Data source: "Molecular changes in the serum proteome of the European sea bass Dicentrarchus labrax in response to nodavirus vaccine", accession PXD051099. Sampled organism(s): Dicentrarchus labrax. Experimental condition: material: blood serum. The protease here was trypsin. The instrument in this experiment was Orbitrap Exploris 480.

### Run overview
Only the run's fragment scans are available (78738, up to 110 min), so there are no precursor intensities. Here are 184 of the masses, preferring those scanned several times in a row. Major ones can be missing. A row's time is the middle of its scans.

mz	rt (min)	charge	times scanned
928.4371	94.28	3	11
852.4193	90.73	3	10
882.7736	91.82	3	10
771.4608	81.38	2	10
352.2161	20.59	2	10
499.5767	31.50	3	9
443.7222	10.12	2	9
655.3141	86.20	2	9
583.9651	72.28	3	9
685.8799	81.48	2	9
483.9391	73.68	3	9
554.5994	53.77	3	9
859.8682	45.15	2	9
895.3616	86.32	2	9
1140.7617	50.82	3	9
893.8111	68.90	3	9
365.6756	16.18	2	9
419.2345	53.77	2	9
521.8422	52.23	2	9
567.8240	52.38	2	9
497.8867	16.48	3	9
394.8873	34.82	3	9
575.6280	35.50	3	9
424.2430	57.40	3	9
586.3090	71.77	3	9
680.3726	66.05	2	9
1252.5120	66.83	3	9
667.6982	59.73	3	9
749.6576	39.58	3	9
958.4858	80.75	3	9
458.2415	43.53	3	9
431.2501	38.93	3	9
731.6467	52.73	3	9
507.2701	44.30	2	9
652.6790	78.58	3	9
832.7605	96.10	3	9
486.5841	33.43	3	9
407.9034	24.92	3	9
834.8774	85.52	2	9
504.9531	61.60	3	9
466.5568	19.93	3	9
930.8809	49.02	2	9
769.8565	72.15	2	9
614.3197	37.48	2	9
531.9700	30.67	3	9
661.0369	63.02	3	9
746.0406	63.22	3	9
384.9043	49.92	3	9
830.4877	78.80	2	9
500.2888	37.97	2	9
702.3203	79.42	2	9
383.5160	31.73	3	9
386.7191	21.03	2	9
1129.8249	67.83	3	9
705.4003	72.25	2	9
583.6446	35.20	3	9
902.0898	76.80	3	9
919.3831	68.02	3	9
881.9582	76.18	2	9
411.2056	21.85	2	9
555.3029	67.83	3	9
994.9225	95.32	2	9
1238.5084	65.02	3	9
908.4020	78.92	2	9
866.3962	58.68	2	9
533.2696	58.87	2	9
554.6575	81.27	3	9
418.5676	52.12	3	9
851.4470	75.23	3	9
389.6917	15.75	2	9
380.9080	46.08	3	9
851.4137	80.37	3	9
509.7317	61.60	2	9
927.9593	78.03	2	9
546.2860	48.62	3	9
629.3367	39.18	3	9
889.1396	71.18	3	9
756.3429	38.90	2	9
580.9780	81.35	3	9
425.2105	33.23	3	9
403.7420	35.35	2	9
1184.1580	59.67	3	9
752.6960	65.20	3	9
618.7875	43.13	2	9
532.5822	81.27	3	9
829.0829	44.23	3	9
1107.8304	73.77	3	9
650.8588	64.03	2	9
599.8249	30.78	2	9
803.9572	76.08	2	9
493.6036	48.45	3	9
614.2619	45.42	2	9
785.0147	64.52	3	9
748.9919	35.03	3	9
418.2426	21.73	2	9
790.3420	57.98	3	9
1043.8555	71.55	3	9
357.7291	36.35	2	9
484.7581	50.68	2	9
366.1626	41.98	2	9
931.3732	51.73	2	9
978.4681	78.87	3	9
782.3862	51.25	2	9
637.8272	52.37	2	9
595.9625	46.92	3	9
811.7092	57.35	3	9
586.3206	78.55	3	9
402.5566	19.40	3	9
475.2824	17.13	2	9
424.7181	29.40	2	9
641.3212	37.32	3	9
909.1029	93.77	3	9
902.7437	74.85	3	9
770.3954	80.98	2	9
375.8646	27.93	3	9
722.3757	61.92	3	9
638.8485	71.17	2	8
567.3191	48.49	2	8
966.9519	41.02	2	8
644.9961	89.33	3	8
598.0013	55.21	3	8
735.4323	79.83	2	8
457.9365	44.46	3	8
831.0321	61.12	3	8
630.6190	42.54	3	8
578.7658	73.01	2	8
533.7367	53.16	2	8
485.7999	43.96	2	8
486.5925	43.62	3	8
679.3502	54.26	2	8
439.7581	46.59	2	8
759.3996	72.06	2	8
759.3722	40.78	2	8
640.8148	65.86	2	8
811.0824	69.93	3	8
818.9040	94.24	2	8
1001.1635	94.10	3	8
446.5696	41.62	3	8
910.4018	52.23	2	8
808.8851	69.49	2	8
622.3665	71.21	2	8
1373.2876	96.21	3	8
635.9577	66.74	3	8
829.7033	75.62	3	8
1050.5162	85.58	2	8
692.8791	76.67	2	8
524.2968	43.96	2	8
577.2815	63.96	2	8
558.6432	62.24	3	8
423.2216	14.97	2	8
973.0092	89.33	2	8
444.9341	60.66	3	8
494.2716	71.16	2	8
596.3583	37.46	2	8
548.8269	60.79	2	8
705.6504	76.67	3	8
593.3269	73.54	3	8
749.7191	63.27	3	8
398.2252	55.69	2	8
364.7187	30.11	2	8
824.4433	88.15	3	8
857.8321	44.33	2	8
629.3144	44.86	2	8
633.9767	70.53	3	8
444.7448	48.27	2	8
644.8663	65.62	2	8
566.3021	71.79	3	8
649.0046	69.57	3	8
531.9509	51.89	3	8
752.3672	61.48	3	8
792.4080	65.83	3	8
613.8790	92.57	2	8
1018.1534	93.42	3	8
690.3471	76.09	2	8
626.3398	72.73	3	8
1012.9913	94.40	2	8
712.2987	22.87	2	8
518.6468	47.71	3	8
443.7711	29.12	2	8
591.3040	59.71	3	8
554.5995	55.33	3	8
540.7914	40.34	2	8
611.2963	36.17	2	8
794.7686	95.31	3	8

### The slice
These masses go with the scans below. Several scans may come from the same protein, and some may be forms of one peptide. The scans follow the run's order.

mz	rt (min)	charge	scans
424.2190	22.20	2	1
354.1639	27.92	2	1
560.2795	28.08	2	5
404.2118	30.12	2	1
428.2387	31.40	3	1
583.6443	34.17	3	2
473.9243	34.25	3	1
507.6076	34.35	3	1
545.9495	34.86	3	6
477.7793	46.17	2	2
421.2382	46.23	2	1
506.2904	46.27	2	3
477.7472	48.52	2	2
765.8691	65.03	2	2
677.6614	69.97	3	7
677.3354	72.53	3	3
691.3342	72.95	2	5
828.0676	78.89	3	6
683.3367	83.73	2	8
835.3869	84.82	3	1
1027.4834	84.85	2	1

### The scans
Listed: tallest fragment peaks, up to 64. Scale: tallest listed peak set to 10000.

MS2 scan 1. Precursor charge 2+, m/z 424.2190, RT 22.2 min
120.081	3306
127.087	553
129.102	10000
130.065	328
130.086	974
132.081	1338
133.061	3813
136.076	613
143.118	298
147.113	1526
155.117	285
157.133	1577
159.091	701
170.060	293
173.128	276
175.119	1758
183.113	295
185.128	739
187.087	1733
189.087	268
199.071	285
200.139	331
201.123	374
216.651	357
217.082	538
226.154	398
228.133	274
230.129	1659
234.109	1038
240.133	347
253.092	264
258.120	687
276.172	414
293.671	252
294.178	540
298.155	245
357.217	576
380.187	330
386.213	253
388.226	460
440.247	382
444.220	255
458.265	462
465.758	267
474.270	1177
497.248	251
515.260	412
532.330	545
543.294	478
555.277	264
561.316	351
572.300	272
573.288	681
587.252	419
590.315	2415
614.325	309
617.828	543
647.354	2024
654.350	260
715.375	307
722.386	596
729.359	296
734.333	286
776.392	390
Fragment annotation:
133.061,y1
234.109,y2
590.315,y5
776.392,y6
258.120,b2
386.213,b3
515.260,b4
614.325,b5
715.375,b6
217.082,y2-NH3
572.300,y5-H2O
573.288,y5-NH3
380.187,y6-NH3^2
497.248,b4-H2O
230.129,a2
444.220,internal WKE
543.294,internal WKEV
159.091,imm(W)
Leading candidate: AWKEVTN
Estimated confidence: secure

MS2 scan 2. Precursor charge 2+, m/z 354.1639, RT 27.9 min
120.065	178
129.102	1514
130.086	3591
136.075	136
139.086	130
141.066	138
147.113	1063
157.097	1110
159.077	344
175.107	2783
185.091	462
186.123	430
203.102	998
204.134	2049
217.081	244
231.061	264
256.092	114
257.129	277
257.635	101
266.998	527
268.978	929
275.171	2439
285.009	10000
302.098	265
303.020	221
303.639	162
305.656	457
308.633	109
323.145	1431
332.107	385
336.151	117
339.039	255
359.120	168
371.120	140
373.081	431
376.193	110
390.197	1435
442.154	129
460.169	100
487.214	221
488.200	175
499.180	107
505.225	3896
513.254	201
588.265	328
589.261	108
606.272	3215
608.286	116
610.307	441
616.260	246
Fragment annotation:
147.113,y1
204.134,y2
275.171,y3
390.197,y4
505.225,y5
606.272,y6
303.639,y6^2
203.102,b2
129.102,y1-H2O
130.086,y1-NH3
186.123,y2-H2O
487.214,y5-H2O
488.200,y5-NH3
588.265,y6-H2O
185.091,b2-H2O
175.107,a2
217.081,internal TD
231.061,internal DD
302.098,internal DDA
332.107,internal TDD
359.120,internal DDAG
Leading candidate: TTDDAGK
Estimated confidence: secure

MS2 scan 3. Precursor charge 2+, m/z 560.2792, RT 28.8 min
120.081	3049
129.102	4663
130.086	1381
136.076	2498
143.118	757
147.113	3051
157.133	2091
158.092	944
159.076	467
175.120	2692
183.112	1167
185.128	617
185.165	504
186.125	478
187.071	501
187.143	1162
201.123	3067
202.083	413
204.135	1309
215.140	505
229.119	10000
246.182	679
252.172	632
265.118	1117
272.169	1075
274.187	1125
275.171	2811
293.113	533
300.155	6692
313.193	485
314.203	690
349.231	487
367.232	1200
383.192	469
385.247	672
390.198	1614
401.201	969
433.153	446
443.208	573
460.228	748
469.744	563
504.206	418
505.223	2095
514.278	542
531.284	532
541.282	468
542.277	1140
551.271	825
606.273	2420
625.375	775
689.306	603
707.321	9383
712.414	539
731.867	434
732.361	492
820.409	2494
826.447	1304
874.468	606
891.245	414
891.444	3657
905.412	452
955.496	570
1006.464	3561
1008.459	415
Against scan 2, the neutral mass is about 412.23 Da heavier. The peaks in common include scan 2's y1, y2, y3, y4, y5 and y6.
Fragment annotation:
147.113,y1
204.135,y2
275.171,y3
390.198,y4
505.223,y5
606.273,y6
707.321,y7
820.409,y8
891.444,y9
1006.464,y10
229.119,b2
300.155,b3
129.102,y1-H2O
130.086,y1-NH3
186.125,y2-H2O
689.306,y7-H2O
201.123,a2
551.271,precursor-H2O^2
157.133,internal AI-CO
159.076,internal DA-CO
185.128,internal AI
187.071,internal DA
187.143,internal IT-CO
215.140,internal IT
401.201,internal DAIT
433.153,internal TTDD
Leading candidate: IDAITTDDAGK
Estimated confidence: secure

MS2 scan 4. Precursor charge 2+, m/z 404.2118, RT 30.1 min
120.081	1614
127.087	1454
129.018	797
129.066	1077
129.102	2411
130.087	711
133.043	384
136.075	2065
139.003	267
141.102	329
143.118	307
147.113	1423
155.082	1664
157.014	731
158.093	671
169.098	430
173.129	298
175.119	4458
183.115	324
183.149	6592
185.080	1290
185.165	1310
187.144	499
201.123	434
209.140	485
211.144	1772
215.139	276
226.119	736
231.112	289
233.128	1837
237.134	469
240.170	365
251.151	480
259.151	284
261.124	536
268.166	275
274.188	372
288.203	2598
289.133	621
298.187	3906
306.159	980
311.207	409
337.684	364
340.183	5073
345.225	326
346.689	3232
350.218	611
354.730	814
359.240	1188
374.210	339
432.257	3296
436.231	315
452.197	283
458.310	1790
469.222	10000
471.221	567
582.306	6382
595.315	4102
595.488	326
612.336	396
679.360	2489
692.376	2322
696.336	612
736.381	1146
Fragment annotation:
175.119,y1
306.159,y2
469.222,y3
582.306,y4
679.360,y5
340.183,y5^2
736.381,y6
129.066,b2
226.119,b3
158.093,y1-NH3
289.133,y2-NH3
452.197,y3-NH3
268.166,internal GPI
374.210,internal PIY
136.075,imm(Y)
Leading candidate: AGPIYMR
Estimated confidence: secure

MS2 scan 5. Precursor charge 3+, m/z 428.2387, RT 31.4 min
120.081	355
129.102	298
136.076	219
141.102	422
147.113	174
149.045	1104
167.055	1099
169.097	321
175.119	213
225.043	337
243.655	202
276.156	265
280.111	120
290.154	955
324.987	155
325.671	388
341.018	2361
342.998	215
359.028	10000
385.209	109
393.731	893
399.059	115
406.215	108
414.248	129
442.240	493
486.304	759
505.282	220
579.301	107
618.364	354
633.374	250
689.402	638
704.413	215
Fragment annotation:
175.119,y1
486.304,y4
243.655,y4^2
633.374,y5
704.413,y6
442.240,b4
579.301,b5
290.154,b5^2
325.671,b6^2
414.248,a4
120.081,imm(F)
Leading candidate: RDGLHAFPITR
Estimated confidence: secure

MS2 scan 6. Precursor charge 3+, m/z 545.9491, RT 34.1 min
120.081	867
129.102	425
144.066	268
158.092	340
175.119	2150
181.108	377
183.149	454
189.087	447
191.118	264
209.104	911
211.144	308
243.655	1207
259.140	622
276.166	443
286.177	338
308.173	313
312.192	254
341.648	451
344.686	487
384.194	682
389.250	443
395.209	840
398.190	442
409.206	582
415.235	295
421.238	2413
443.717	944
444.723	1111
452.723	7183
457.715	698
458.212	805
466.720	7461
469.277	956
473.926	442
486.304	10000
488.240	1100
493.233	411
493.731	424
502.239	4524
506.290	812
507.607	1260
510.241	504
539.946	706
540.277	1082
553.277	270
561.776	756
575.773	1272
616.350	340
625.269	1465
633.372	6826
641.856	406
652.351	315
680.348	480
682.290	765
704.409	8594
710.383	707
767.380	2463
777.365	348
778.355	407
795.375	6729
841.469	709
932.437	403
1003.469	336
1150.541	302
Compared with scan 5, the neutral mass is about 353.13 Da heavier. Recurring here: scan 5's y1, y4, y4^2, y5 and y6. Shifted by that mass, divided by the ion's charge: scan 5's b4 to 795.375 (b7 here), b5 to 932.437 (b8 here), b5^2 to 466.720 (b8^2 here), b6^2 to 502.239 (b9^2 here).
Fragment annotation:
175.119,y1
276.166,y2
389.250,y3
486.304,y4
243.655,y4^2
633.372,y5
704.409,y6
841.469,y7
421.238,y7^2
506.290,y9^2
641.856,y11^2
710.383,y12^2
473.926,y12^3
507.607,y13^3
510.241,b4
625.269,b5
682.290,b6
341.648,b6^2
795.375,b7
398.190,b7^2
932.437,b8
466.720,b8^2
1003.469,b9
502.239,b9^2
1150.541,b10
575.773,b10^2
158.092,y1-NH3
259.140,y2-NH3
469.277,y4-NH3
616.350,y5-NH3
777.365,b7-H2O
778.355,b7-NH3
457.715,b8-H2O^2
458.212,b8-NH3^2
493.233,b9-H2O^2
493.731,b9-NH3^2
189.087,a2
767.380,a7
539.946,precursor-H2O^3
540.277,precursor-NH3^3
181.108,internal HA-CO
183.149,internal PI-CO
209.104,internal HA
211.144,internal PI
308.173,internal GLH
312.192,internal PIT
120.081,imm(F)
Leading candidate: DTHRDGLHAFPITR
Estimated confidence: secure

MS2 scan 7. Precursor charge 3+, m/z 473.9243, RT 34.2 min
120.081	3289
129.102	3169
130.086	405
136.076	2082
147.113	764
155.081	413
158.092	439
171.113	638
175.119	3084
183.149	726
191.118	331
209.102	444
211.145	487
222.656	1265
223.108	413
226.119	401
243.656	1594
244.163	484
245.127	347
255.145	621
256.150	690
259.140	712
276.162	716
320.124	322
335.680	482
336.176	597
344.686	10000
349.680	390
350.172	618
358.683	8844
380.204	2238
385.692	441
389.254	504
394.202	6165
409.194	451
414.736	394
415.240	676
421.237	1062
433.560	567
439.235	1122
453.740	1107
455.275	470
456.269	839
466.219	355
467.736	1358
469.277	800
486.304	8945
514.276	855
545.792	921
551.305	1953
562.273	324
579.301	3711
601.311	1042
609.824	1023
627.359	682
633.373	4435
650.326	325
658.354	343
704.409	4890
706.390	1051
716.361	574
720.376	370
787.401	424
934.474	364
Against scan 5, the neutral mass is about 137.06 Da heavier. Recurring here: that scan's y1, y4, y4^2, y5 and y6. Shifted by that mass, divided by the ion's charge: that scan's b4 to 579.301 (b5 here), b5 to 716.361 (b6 here), b5^2 to 358.683 (b6^2 here), b6^2 to 394.202 (b7^2 here).
Fragment annotation:
175.119,y1
389.254,y3
486.304,y4
243.656,y4^2
633.373,y5
704.409,y6
421.237,y7^2
409.194,b3
466.219,b4
579.301,b5
716.361,b6
358.683,b6^2
787.401,b7
394.202,b7^2
934.474,b8
467.736,b8^2
158.092,y1-NH3
259.140,y2-NH3
469.277,y4-NH3
562.273,b5-NH3
349.680,b6-H2O^2
350.172,b6-NH3^2
385.692,b7-NH3^2
551.305,a5
171.113,internal GL
183.149,internal PI-CO
209.102,internal HA
211.145,internal PI
245.127,internal FP
120.081,imm(F)
Leading candidate: HRDGLHAFPITR
Estimated confidence: secure

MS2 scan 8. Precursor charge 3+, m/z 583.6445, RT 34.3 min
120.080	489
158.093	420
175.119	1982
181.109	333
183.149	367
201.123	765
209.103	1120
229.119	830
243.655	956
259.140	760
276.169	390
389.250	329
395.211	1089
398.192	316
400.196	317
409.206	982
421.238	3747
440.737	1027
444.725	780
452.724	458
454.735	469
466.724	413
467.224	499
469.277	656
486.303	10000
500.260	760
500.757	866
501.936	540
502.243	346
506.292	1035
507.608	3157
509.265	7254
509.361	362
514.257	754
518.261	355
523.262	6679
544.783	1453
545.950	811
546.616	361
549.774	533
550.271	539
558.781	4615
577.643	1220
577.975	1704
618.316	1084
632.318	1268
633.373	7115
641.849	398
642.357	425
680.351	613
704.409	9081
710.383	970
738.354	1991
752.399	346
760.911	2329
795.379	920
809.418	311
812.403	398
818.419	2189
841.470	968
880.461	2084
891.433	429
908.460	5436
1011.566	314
Compared with scan 6, the neutral mass is about 113.09 Da heavier. Recurring here: that scan's y5, y6, y7, y7^2, y9^2, y11^2, y12^2 and y13^3. Shifted by that mass, divided by the ion's charge: scan 6's b5 to 738.354 (b6 here), b6 to 795.379 (b7 here), b6^2 to 398.192 (b7^2 here), b7 to 908.460 (b8 here), b7^2 to 454.735 (b8^2 here).
Fragment annotation:
175.119,y1
276.169,y2
389.250,y3
486.303,y4
243.655,y4^2
633.373,y5
704.409,y6
841.470,y7
421.238,y7^2
1011.566,y9
506.292,y9^2
641.849,y11^2
710.383,y12^2
760.911,y13^2
507.608,y13^3
818.419,y14^2
545.950,y14^3
229.119,b2
467.224,b4
738.354,b6
795.379,b7
398.192,b7^2
908.460,b8
454.735,b8^2
523.262,b9^2
558.781,b10^2
632.318,b11^2
158.093,y1-NH3
259.140,y2-NH3
469.277,y4-NH3
752.399,y13-NH3^2
809.418,y14-H2O^2
891.433,b8-NH3
514.257,b9-H2O^2
549.774,b10-H2O^2
550.271,b10-NH3^2
201.123,a2
880.461,a8
577.643,precursor-H2O^3
577.975,precursor-NH3^3
181.109,internal HA-CO
209.103,internal HA
120.080,imm(F)
Leading candidate: LDTHRDGLHAFPITR
Estimated confidence: secure

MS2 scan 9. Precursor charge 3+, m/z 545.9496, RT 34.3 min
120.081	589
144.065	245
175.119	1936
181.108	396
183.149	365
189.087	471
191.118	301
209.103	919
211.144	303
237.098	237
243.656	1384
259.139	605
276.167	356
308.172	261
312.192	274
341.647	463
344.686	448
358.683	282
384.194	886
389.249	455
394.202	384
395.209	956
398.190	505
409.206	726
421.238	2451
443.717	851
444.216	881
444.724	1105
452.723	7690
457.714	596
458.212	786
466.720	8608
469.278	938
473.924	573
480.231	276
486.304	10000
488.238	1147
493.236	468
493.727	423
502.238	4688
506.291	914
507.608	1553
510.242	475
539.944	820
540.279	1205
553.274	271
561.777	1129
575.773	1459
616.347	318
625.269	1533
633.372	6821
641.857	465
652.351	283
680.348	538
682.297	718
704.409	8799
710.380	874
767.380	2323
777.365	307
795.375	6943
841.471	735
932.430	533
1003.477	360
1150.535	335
Same precursor as scan 6 and at about the same time. Shared peaks include that scan's y6, y7, y7^2, y9^2, y11^2, y12^2, y12^3 and y13^3.
Fragment annotation:
175.119,y1
276.167,y2
389.249,y3
486.304,y4
243.656,y4^2
633.372,y5
704.409,y6
841.471,y7
421.238,y7^2
506.291,y9^2
641.857,y11^2
710.380,y12^2
473.924,y12^3
507.608,y13^3
510.242,b4
625.269,b5
682.297,b6
341.647,b6^2
795.375,b7
398.190,b7^2
932.430,b8
466.720,b8^2
1003.477,b9
502.238,b9^2
1150.535,b10
575.773,b10^2
259.139,y2-NH3
469.278,y4-NH3
616.347,y5-NH3
777.365,b7-H2O
457.714,b8-H2O^2
458.212,b8-NH3^2
493.236,b9-H2O^2
493.727,b9-NH3^2
189.087,a2
767.380,a7
539.944,precursor-H2O^3
540.279,precursor-NH3^3
181.108,internal HA-CO
183.149,internal PI-CO
209.103,internal HA
211.144,internal PI
308.172,internal GLH
312.192,internal PIT
120.081,imm(F)
Leading candidate: DTHRDGLHAFPITR
Estimated confidence: secure

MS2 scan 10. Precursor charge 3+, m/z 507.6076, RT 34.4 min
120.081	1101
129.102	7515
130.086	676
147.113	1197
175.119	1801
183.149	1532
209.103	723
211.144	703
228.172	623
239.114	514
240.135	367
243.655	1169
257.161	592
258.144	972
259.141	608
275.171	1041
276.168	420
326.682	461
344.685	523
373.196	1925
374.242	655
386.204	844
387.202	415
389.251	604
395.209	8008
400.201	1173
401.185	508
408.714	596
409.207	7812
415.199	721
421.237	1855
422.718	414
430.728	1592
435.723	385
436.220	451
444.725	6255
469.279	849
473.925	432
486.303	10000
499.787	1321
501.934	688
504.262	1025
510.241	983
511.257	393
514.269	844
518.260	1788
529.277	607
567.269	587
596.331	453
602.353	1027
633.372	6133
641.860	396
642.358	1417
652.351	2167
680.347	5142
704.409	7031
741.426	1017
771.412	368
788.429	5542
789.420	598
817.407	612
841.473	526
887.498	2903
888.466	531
Relative to scan 7, the neutral mass is about 101.05 Da heavier. The peaks in common include scan 7's y1, y3, y4, y4^2, y5, y6 and y7^2. Moved by the same mass, divided by the ion's charge: scan 7's b3 to 510.241 (b4 here), b4 to 567.269 (b5 here), b5 to 680.347 (b6 here), b6 to 817.407 (b7 here), b6^2 to 409.207 (b7^2 here).
Fragment annotation:
175.119,y1
276.168,y2
389.251,y3
486.303,y4
243.655,y4^2
633.372,y5
704.409,y6
841.473,y7
421.237,y7^2
641.860,y11^2
473.925,y12^3
239.114,b2
510.241,b4
567.269,b5
680.347,b6
817.407,b7
409.207,b7^2
444.725,b8^2
518.260,b9^2
259.141,y2-NH3
469.279,y4-NH3
400.201,b7-H2O^2
435.723,b8-H2O^2
652.351,a6
501.934,precursor-NH3^3
183.149,internal PI-CO
209.103,internal HA
211.144,internal PI
120.081,imm(F)
Leading candidate: THRDGLHAFPITR
Estimated confidence: secure

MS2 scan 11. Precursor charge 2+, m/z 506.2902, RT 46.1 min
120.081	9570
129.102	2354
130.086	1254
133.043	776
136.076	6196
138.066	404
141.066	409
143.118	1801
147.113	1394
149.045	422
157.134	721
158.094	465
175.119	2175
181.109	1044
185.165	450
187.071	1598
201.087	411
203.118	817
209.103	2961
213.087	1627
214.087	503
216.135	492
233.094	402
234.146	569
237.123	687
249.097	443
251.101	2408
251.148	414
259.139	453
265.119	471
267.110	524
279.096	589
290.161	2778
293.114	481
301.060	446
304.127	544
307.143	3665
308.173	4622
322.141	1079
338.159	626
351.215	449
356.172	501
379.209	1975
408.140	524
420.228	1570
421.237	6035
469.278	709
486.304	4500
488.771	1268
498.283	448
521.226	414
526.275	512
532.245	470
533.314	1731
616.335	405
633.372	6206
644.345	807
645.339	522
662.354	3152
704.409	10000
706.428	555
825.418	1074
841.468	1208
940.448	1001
Relative to scan 5, the neutral mass is about 271.13 Da lighter. Recurring here: that scan's y1, y4, y5 and y6. Moved by the same mass: that scan's b5 to 308.173 (b3 here).
Fragment annotation:
175.119,y1
486.304,y4
633.372,y5
704.409,y6
841.468,y7
421.237,y7^2
308.173,b3
379.209,b4
526.275,b5
158.094,y1-NH3
259.139,y2-NH3
469.278,y4-NH3
290.161,b3-H2O
143.118,a2
351.215,a4
498.283,a5
181.109,internal HA-CO
209.103,internal HA
251.148,internal LH
356.172,internal HAF
120.081,imm(F)
Leading candidate: GLHAFPITR
Estimated confidence: secure

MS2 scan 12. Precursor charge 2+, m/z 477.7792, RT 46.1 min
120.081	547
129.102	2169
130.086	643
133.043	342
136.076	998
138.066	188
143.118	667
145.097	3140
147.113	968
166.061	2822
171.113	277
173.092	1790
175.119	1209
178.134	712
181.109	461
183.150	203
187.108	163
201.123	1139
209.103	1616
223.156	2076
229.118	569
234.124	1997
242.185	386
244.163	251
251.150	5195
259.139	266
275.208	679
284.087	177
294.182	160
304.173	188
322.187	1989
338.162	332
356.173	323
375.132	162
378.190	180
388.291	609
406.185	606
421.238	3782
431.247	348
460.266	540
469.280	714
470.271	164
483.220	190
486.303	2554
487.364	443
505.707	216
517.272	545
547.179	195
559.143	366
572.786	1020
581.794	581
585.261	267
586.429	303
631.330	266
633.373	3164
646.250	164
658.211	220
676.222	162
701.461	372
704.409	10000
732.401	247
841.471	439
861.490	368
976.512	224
Against scan 11, the neutral mass is about 57.02 Da lighter. The peaks in common include that scan's y1, y4, y5, y6, y7 and y7^2. Moved by the same mass: scan 11's b3 to 251.150 (b2 here), b4 to 322.187 (b3 here).
Fragment annotation:
175.119,y1
486.303,y4
633.373,y5
704.409,y6
841.471,y7
421.238,y7^2
251.150,b2
322.187,b3
259.139,y2-NH3
469.280,y4-NH3
304.173,b3-H2O
223.156,a2
181.109,internal HA-CO
209.103,internal HA
356.173,internal HAF
120.081,imm(F)
Leading candidate: LHAFPITR
Estimated confidence: secure

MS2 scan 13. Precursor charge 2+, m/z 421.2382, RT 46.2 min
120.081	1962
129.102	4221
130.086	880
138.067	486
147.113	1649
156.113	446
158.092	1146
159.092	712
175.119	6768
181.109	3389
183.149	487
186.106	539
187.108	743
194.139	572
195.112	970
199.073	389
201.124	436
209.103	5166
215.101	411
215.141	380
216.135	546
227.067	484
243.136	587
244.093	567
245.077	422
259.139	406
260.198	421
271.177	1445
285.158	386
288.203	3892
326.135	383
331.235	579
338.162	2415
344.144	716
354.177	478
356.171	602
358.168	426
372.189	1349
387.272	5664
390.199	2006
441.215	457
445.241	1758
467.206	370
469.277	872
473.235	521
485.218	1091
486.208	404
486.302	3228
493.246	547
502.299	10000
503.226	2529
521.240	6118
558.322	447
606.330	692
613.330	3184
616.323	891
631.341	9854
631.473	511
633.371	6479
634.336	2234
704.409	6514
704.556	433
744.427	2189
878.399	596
Against scan 12, this peptide measures about 113.08 Da lighter. The peaks in common include scan 12's y1, y4, y5 and y6. Moved by the same mass: that scan's b3 to 209.103 (b2 here).
Fragment annotation:
175.119,y1
486.302,y4
633.371,y5
704.409,y6
209.103,b2
356.171,b3
158.092,y1-NH3
259.139,y2-NH3
469.277,y4-NH3
338.162,b3-H2O
181.109,a2
120.081,imm(F)
Leading candidate: HAFPITR
Estimated confidence: probable

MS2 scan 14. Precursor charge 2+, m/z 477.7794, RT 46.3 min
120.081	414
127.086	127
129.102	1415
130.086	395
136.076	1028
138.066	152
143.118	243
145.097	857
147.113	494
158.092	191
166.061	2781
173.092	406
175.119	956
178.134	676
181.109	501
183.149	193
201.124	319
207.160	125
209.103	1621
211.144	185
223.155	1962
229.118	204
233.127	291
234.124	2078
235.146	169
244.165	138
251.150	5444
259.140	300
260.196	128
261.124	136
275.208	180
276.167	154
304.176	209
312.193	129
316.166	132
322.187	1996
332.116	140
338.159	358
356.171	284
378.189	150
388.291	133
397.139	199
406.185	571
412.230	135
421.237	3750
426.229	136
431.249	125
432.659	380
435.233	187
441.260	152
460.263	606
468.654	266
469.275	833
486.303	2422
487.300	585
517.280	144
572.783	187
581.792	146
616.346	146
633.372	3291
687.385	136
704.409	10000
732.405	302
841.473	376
Same precursor as scan 12 and at about the same time. Recurring here: scan 12's b2, b3, y1, y4, y5, y6, y7 and y7^2.
Fragment annotation:
175.119,y1
276.167,y2
486.303,y4
633.372,y5
704.409,y6
841.473,y7
421.237,y7^2
251.150,b2
322.187,b3
158.092,y1-NH3
259.140,y2-NH3
616.346,y5-NH3
687.385,y6-NH3
412.230,y7-H2O^2
304.176,b3-H2O
223.155,a2
181.109,internal HA-CO
183.149,internal PI-CO
209.103,internal HA
211.144,internal PI
312.193,internal PIT
316.166,internal AFP
356.171,internal HAF
120.081,imm(F)
Leading candidate: LHAFPITR
Estimated confidence: secure

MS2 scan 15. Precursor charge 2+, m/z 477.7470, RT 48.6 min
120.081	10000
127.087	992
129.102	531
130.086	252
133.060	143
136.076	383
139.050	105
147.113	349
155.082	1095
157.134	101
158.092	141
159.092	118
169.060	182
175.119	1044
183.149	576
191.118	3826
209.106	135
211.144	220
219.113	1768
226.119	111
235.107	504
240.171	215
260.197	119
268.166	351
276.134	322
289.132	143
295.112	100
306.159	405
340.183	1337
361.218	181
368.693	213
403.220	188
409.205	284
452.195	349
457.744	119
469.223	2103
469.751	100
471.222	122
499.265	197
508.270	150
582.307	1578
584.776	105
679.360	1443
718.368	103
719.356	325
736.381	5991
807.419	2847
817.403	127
Relative to scan 4, this peptide measures about 147.07 Da heavier. Shared peaks include that scan's y1, y2, y3, y4, y5, y5^2 and y6. Moved by the same mass: scan 4's b2 to 276.134 (b3 here).
Fragment annotation:
175.119,y1
306.159,y2
469.223,y3
582.307,y4
679.360,y5
340.183,y5^2
736.381,y6
368.693,y6^2
807.419,y7
219.113,b2
276.134,b3
158.092,y1-NH3
289.132,y2-NH3
452.195,y3-NH3
719.356,y6-NH3
191.118,a2
127.087,internal GP-CO
155.082,internal GP
183.149,internal PI-CO
211.144,internal PI
226.119,internal AGP
268.166,internal GPI
295.112,internal YM
120.081,imm(F)
136.076,imm(Y)
Leading candidate: FAGPIYMR
Estimated confidence: secure

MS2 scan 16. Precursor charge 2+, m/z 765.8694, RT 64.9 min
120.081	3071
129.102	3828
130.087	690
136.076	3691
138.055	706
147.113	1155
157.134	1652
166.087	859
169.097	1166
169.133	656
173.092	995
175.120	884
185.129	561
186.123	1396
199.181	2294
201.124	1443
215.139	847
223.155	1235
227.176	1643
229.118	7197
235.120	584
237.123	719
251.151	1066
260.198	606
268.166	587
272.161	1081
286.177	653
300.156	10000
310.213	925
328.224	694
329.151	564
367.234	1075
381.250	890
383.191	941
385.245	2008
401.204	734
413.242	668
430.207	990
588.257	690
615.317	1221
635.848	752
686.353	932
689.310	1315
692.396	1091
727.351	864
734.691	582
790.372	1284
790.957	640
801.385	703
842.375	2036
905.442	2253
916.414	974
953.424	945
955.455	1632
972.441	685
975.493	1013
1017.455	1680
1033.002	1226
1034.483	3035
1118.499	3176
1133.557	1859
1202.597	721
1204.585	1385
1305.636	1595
Compared with scan 3, this peptide measures about 411.18 Da heavier. Shared peaks include that scan's b2 and b3. Moved by the same mass: that scan's y2 to 615.317 (y5 here), y3 to 686.353 (y6 here), y4 to 801.385 (y7 here), y6 to 1017.455 (y9 here), y7 to 1118.499 (y10 here).
Fragment annotation:
166.087,y1
329.151,y2
615.317,y5
686.353,y6
801.385,y7
1017.455,y9
1118.499,y10
229.118,b2
300.156,b3
413.242,b4
916.414,b9
1202.597,b12
201.124,a2
272.161,a3
385.245,a4
157.134,internal AI-CO
185.129,internal AI
186.123,internal GK
215.139,internal IT
268.166,internal AIT-H2O
286.177,internal AIT
401.204,internal DAIT
120.081,imm(F)
136.076,imm(Y)
Leading candidate: IDAITTDDAGKTYF
Estimated confidence: secure

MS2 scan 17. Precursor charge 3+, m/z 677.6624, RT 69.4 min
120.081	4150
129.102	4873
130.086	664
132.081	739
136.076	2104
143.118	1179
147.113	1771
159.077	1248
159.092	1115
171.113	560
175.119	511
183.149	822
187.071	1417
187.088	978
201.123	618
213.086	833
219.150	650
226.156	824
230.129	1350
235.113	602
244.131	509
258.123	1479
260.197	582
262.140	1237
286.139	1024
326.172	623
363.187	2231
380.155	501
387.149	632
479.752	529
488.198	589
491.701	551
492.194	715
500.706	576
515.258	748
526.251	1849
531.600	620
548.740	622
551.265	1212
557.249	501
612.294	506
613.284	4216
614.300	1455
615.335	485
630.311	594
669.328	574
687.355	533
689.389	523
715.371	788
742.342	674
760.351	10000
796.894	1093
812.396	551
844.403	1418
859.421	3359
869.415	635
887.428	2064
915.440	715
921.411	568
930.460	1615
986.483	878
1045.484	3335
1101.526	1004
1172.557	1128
Compared with scan 1, the neutral mass is about 1183.54 Da heavier. Recurring here: scan 1's b2, b4 and b6.
Fragment annotation:
147.113,y1
262.140,y2
363.187,y3
526.251,y4
613.284,y5
760.351,y6
859.421,y7
930.460,y8
1045.484,y9
258.123,b2
515.258,b4
715.371,b6
887.428,b8
1101.526,b10
551.265,b10^2
1172.557,b11
129.102,y1-H2O
130.086,y1-NH3
244.131,y2-H2O
742.342,y6-H2O
812.396,b7-H2O
869.415,b8-H2O
230.129,a2
143.118,internal AV-CO
159.077,internal DA-CO
171.113,internal AV
187.071,internal DA
201.123,internal VT
286.139,internal VDA
387.149,internal N[Deamidated]GVD
120.081,imm(F)
136.076,imm(Y)
159.092,imm(W)
Leading candidate: AWKEVTN[Deamidated]GVDAVFSYTDK
Estimated confidence: secure

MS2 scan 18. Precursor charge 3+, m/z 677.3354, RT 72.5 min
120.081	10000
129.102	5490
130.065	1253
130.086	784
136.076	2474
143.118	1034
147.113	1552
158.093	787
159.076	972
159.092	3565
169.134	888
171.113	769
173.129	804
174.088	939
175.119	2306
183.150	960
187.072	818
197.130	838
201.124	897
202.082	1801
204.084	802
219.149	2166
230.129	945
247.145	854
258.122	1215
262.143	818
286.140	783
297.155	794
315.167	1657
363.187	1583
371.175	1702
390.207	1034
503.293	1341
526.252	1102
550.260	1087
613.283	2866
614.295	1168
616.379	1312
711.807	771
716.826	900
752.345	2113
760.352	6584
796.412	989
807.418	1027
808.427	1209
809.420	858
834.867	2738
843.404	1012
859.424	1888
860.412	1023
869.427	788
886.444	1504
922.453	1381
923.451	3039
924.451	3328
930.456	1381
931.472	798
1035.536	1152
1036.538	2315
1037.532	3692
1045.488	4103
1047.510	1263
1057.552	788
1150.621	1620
Compared with scan 17, this peptide measures about 0.98 Da lighter. Shared peaks include scan 17's y2, y3, y4, y5, y6, y7, y8 and y9. Shifted by that mass: scan 17's b8 to 886.444.
Fragment annotation:
147.113,y1
262.143,y2
363.187,y3
526.252,y4
613.283,y5
760.352,y6
859.424,y7
930.456,y8
1045.488,y9
258.122,b2
886.444,b8
129.102,y1-H2O
130.086,y1-NH3
869.427,b8-NH3
230.129,a2
286.140,internal VDA
297.155,internal VTN-H2O
315.167,internal VTN
120.081,imm(F)
136.076,imm(Y)
159.092,imm(W)
Leading candidate: AWKEVTNGVDAVFSYTDK
Estimated confidence: secure

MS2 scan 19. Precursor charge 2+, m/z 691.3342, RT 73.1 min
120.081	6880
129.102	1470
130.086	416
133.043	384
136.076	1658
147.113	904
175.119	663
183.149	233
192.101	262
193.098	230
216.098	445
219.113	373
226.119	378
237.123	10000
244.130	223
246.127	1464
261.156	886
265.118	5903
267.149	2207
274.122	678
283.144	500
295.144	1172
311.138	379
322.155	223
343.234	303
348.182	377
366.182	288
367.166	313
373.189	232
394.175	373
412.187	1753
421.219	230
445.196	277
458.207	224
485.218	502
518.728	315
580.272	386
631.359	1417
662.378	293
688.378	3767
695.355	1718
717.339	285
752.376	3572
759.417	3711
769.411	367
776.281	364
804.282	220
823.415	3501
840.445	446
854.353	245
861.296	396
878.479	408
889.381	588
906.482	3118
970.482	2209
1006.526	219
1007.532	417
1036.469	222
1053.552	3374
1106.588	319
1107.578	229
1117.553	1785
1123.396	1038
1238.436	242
Fragment annotation:
175.119,y1
322.155,y2
485.218,y3
695.355,y5
348.182,y5^2
752.376,y6
823.415,y7
970.482,y8
1117.553,y9
265.118,b2
412.187,b3
421.219,y3-CH4SO
631.359,y5-CH4SO
688.378,y6-CH4SO
759.417,y7-CH4SO
906.482,y8-CH4SO
1053.552,y9-CH4SO
394.175,b3-H2O
237.123,a2
219.113,internal FA
226.119,internal AGP
267.149,internal FF-CO
283.144,internal YF-CO
295.144,internal FF
311.138,internal YF
366.182,internal FFA
373.189,internal FAGP
458.207,internal YFF
120.081,imm(F)
136.076,imm(Y)
Leading candidate: TYFFAGPIYM[Oxidation]R
Estimated confidence: secure

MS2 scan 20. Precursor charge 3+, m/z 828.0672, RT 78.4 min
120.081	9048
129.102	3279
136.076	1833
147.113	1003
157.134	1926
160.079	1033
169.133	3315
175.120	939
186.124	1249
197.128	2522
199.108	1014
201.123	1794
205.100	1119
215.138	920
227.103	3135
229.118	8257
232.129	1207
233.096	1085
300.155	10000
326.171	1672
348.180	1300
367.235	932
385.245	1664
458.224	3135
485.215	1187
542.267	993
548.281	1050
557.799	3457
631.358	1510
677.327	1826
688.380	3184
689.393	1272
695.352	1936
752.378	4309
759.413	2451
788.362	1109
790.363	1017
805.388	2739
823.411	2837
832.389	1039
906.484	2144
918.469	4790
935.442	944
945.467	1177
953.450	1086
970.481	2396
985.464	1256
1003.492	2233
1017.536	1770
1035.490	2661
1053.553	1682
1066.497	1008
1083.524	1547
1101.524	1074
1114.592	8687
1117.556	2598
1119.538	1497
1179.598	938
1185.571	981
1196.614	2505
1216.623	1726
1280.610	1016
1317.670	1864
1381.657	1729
Compared with scan 19, this peptide measures about 1100.53 Da heavier. The peaks in common include scan 19's y1, y3, y5, y5^2, y6, y7, y8 and y9.
Fragment annotation:
175.120,y1
485.215,y3
695.352,y5
348.180,y5^2
752.378,y6
823.411,y7
970.481,y8
1117.556,y9
1280.610,y10
1381.657,y11
1035.490,y18^2
229.118,b2
300.155,b3
631.358,y5-CH4SO
688.380,y6-CH4SO
759.413,y7-CH4SO
906.484,y8-CH4SO
953.450,y8-NH3
1053.553,y9-CH4SO
1317.670,y11-CH4SO
1003.492,y18-CH4SO^2
1083.524,b11-H2O
542.267,b11-H2O^2
1185.571,b12-NH3
201.123,a2
186.124,internal GK
197.128,internal IT-H2O
215.138,internal IT
120.081,imm(F)
136.076,imm(Y)
Leading candidate: IDAITTDDAGKTYFFAGPIYM[Oxidation]R
Estimated confidence: secure

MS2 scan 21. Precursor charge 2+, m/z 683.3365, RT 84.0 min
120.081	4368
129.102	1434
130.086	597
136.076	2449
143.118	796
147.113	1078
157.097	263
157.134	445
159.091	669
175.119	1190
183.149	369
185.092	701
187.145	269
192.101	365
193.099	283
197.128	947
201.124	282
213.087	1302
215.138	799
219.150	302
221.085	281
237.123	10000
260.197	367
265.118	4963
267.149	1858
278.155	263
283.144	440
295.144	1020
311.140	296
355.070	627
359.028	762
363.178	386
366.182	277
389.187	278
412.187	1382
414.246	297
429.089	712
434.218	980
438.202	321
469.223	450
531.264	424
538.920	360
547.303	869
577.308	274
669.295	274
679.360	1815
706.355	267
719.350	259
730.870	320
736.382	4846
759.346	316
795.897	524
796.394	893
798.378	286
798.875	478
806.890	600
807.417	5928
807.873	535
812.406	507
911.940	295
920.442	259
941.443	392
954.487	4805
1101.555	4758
Compared with scan 19, the neutral mass is about 16.00 Da lighter. Shared peaks include scan 19's b2, b3 and y1. Moved by the same mass: that scan's y3 to 469.223, y5 to 679.360, y6 to 736.382, y7 to 807.417, y8 to 954.487.
Fragment annotation:
175.119,y1
469.223,y3
679.360,y5
736.382,y6
807.417,y7
954.487,y8
1101.555,y9
265.118,b2
412.187,b3
719.350,y6-NH3
237.123,a2
267.149,internal FF-CO
283.144,internal YF-CO
295.144,internal FF
311.140,internal YF
366.182,internal FFA
120.081,imm(F)
136.076,imm(Y)
Leading candidate: TYFFAGPIYMR
Estimated confidence: secure

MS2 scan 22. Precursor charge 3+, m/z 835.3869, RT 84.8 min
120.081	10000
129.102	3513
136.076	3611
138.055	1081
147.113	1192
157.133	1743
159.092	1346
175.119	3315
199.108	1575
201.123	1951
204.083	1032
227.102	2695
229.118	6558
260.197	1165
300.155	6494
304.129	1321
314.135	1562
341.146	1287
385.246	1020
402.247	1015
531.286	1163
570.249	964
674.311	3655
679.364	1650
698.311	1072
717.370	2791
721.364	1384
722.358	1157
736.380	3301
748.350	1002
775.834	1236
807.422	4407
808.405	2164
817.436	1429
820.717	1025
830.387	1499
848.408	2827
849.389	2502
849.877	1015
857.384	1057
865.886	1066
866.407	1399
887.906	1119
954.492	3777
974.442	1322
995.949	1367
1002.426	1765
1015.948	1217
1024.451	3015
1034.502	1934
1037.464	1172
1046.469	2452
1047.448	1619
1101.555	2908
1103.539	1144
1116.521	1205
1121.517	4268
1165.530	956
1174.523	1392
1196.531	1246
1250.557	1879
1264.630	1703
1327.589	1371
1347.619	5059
Relative to scan 20, the neutral mass is about 21.96 Da heavier. The peaks in common include that scan's b2, b3 and y1. Shifted by that mass, divided by the ion's charge: scan 20's y18^2 to 1046.469.
Fragment annotation:
175.119,y1
679.364,y5
736.380,y6
807.422,y7
954.492,y8
1101.555,y9
1264.630,y10
887.906,y15^2
995.949,y17^2
1046.469,y18^2
229.118,b2
300.155,b3
570.249,b11^2
775.834,b14^2
849.389,b15^2
1165.530,b21^2
1037.464,y18-H2O^2
201.123,a2
120.081,imm(F)
136.076,imm(Y)
Leading candidate: IDAITTDDAGKTYFFAGPIYMR and a calcium ion in place of two protons (+37.947 Da), position not fixed by the fragments
Estimated confidence: probable

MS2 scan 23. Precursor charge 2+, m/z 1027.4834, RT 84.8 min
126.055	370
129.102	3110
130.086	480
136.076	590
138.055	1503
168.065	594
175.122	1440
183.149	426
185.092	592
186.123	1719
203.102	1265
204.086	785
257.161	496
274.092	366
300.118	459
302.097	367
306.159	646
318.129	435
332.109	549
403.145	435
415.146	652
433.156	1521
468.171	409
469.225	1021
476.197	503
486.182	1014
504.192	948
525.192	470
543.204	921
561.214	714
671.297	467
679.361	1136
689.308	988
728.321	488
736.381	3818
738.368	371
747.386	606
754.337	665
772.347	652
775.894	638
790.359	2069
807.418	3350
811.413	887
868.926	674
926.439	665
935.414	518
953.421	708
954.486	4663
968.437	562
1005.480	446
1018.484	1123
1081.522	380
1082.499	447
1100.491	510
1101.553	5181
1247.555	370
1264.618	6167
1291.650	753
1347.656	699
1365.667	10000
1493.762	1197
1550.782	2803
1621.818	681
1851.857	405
Relative to scan 21, the neutral mass is about 688.29 Da heavier. Shared peaks include scan 21's y3, y5, y6, y7, y8 and y9. Moved by the same mass: that scan's b2 to 953.421 (b9 here), b3 to 1100.491 (b10 here).
Fragment annotation:
306.159,y2
469.225,y3
679.361,y5
736.381,y6
807.418,y7
954.486,y8
1101.553,y9
1264.618,y10
1365.667,y11
1493.762,y12
747.386,y12^2
1550.782,y13
775.894,y13^2
1621.818,y14
811.413,y14^2
868.926,y15^2
1851.857,y16
926.439,y16^2
203.102,b2
318.129,b3
433.156,b4
504.192,b5
561.214,b6
689.308,b7
790.359,b8
953.421,b9
1100.491,b10
1247.555,b11
1347.656,y11-H2O
185.092,b2-H2O
300.118,b3-H2O
415.146,b4-H2O
486.182,b5-H2O
543.204,b6-H2O
671.297,b7-H2O
772.347,b8-H2O
935.414,b9-H2O
728.321,b14-NH3^2
476.197,a5
1018.484,precursor-H2O^2
186.123,internal GK
257.161,internal AGK
302.097,internal DDA
332.109,internal TDD
403.145,internal TDDA
136.076,imm(Y)
Leading candidate: TTDDAGKTYFFAGPIYMR
Estimated confidence: secure

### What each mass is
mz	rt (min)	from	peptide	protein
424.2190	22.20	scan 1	AWKEVTN	hpxb
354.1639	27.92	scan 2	TTDDAGK	hpxb
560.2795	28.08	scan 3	IDAITTDDAGK	hpxb
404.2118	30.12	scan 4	AGPIYMR	hpxb
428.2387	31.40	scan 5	RDGLHAFPITR	hpxb
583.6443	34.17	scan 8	LDTHRDGLHAFPITR	hpxb
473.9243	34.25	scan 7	HRDGLHAFPITR	hpxb
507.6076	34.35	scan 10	THRDGLHAFPITR	hpxb
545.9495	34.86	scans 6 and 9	DTHRDGLHAFPITR	hpxb
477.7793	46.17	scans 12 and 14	LHAFPITR	hpxb
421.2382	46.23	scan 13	HAFPITR	hpxb
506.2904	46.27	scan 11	GLHAFPITR	hpxb
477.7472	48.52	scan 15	FAGPIYMR	hpxb
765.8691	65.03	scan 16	IDAITTDDAGKTYF	hpxb
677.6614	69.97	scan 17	AWKEVTN[Deamidated]GVDAVFSYTDK	hpxb
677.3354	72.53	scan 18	AWKEVTNGVDAVFSYTDK	hpxb
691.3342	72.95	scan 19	TYFFAGPIYM[Oxidation]R	hpxb
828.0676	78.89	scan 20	IDAITTDDAGKTYFFAGPIYM[Oxidation]R	hpxb
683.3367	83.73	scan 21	TYFFAGPIYMR	hpxb
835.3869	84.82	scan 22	IDAITTDDAGKTYFFAGPIYMR with a calcium ion in place of two protons (+37.947 Da); the site is not settled	hpxb
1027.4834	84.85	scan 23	TTDDAGKTYFFAGPIYMR	hpxb

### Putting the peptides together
- Scans 1, 2, 3, 4, 5, 6, 7, 8, 9, 10, 11, 12, 13, 14, 15, 16, 17, 18, 19, 20, 21, 22 and 23: 18 peptides of Hemopexin (hpxb, A0A8C4HWD1). These scans cover residues 266-320 of its 449 residues.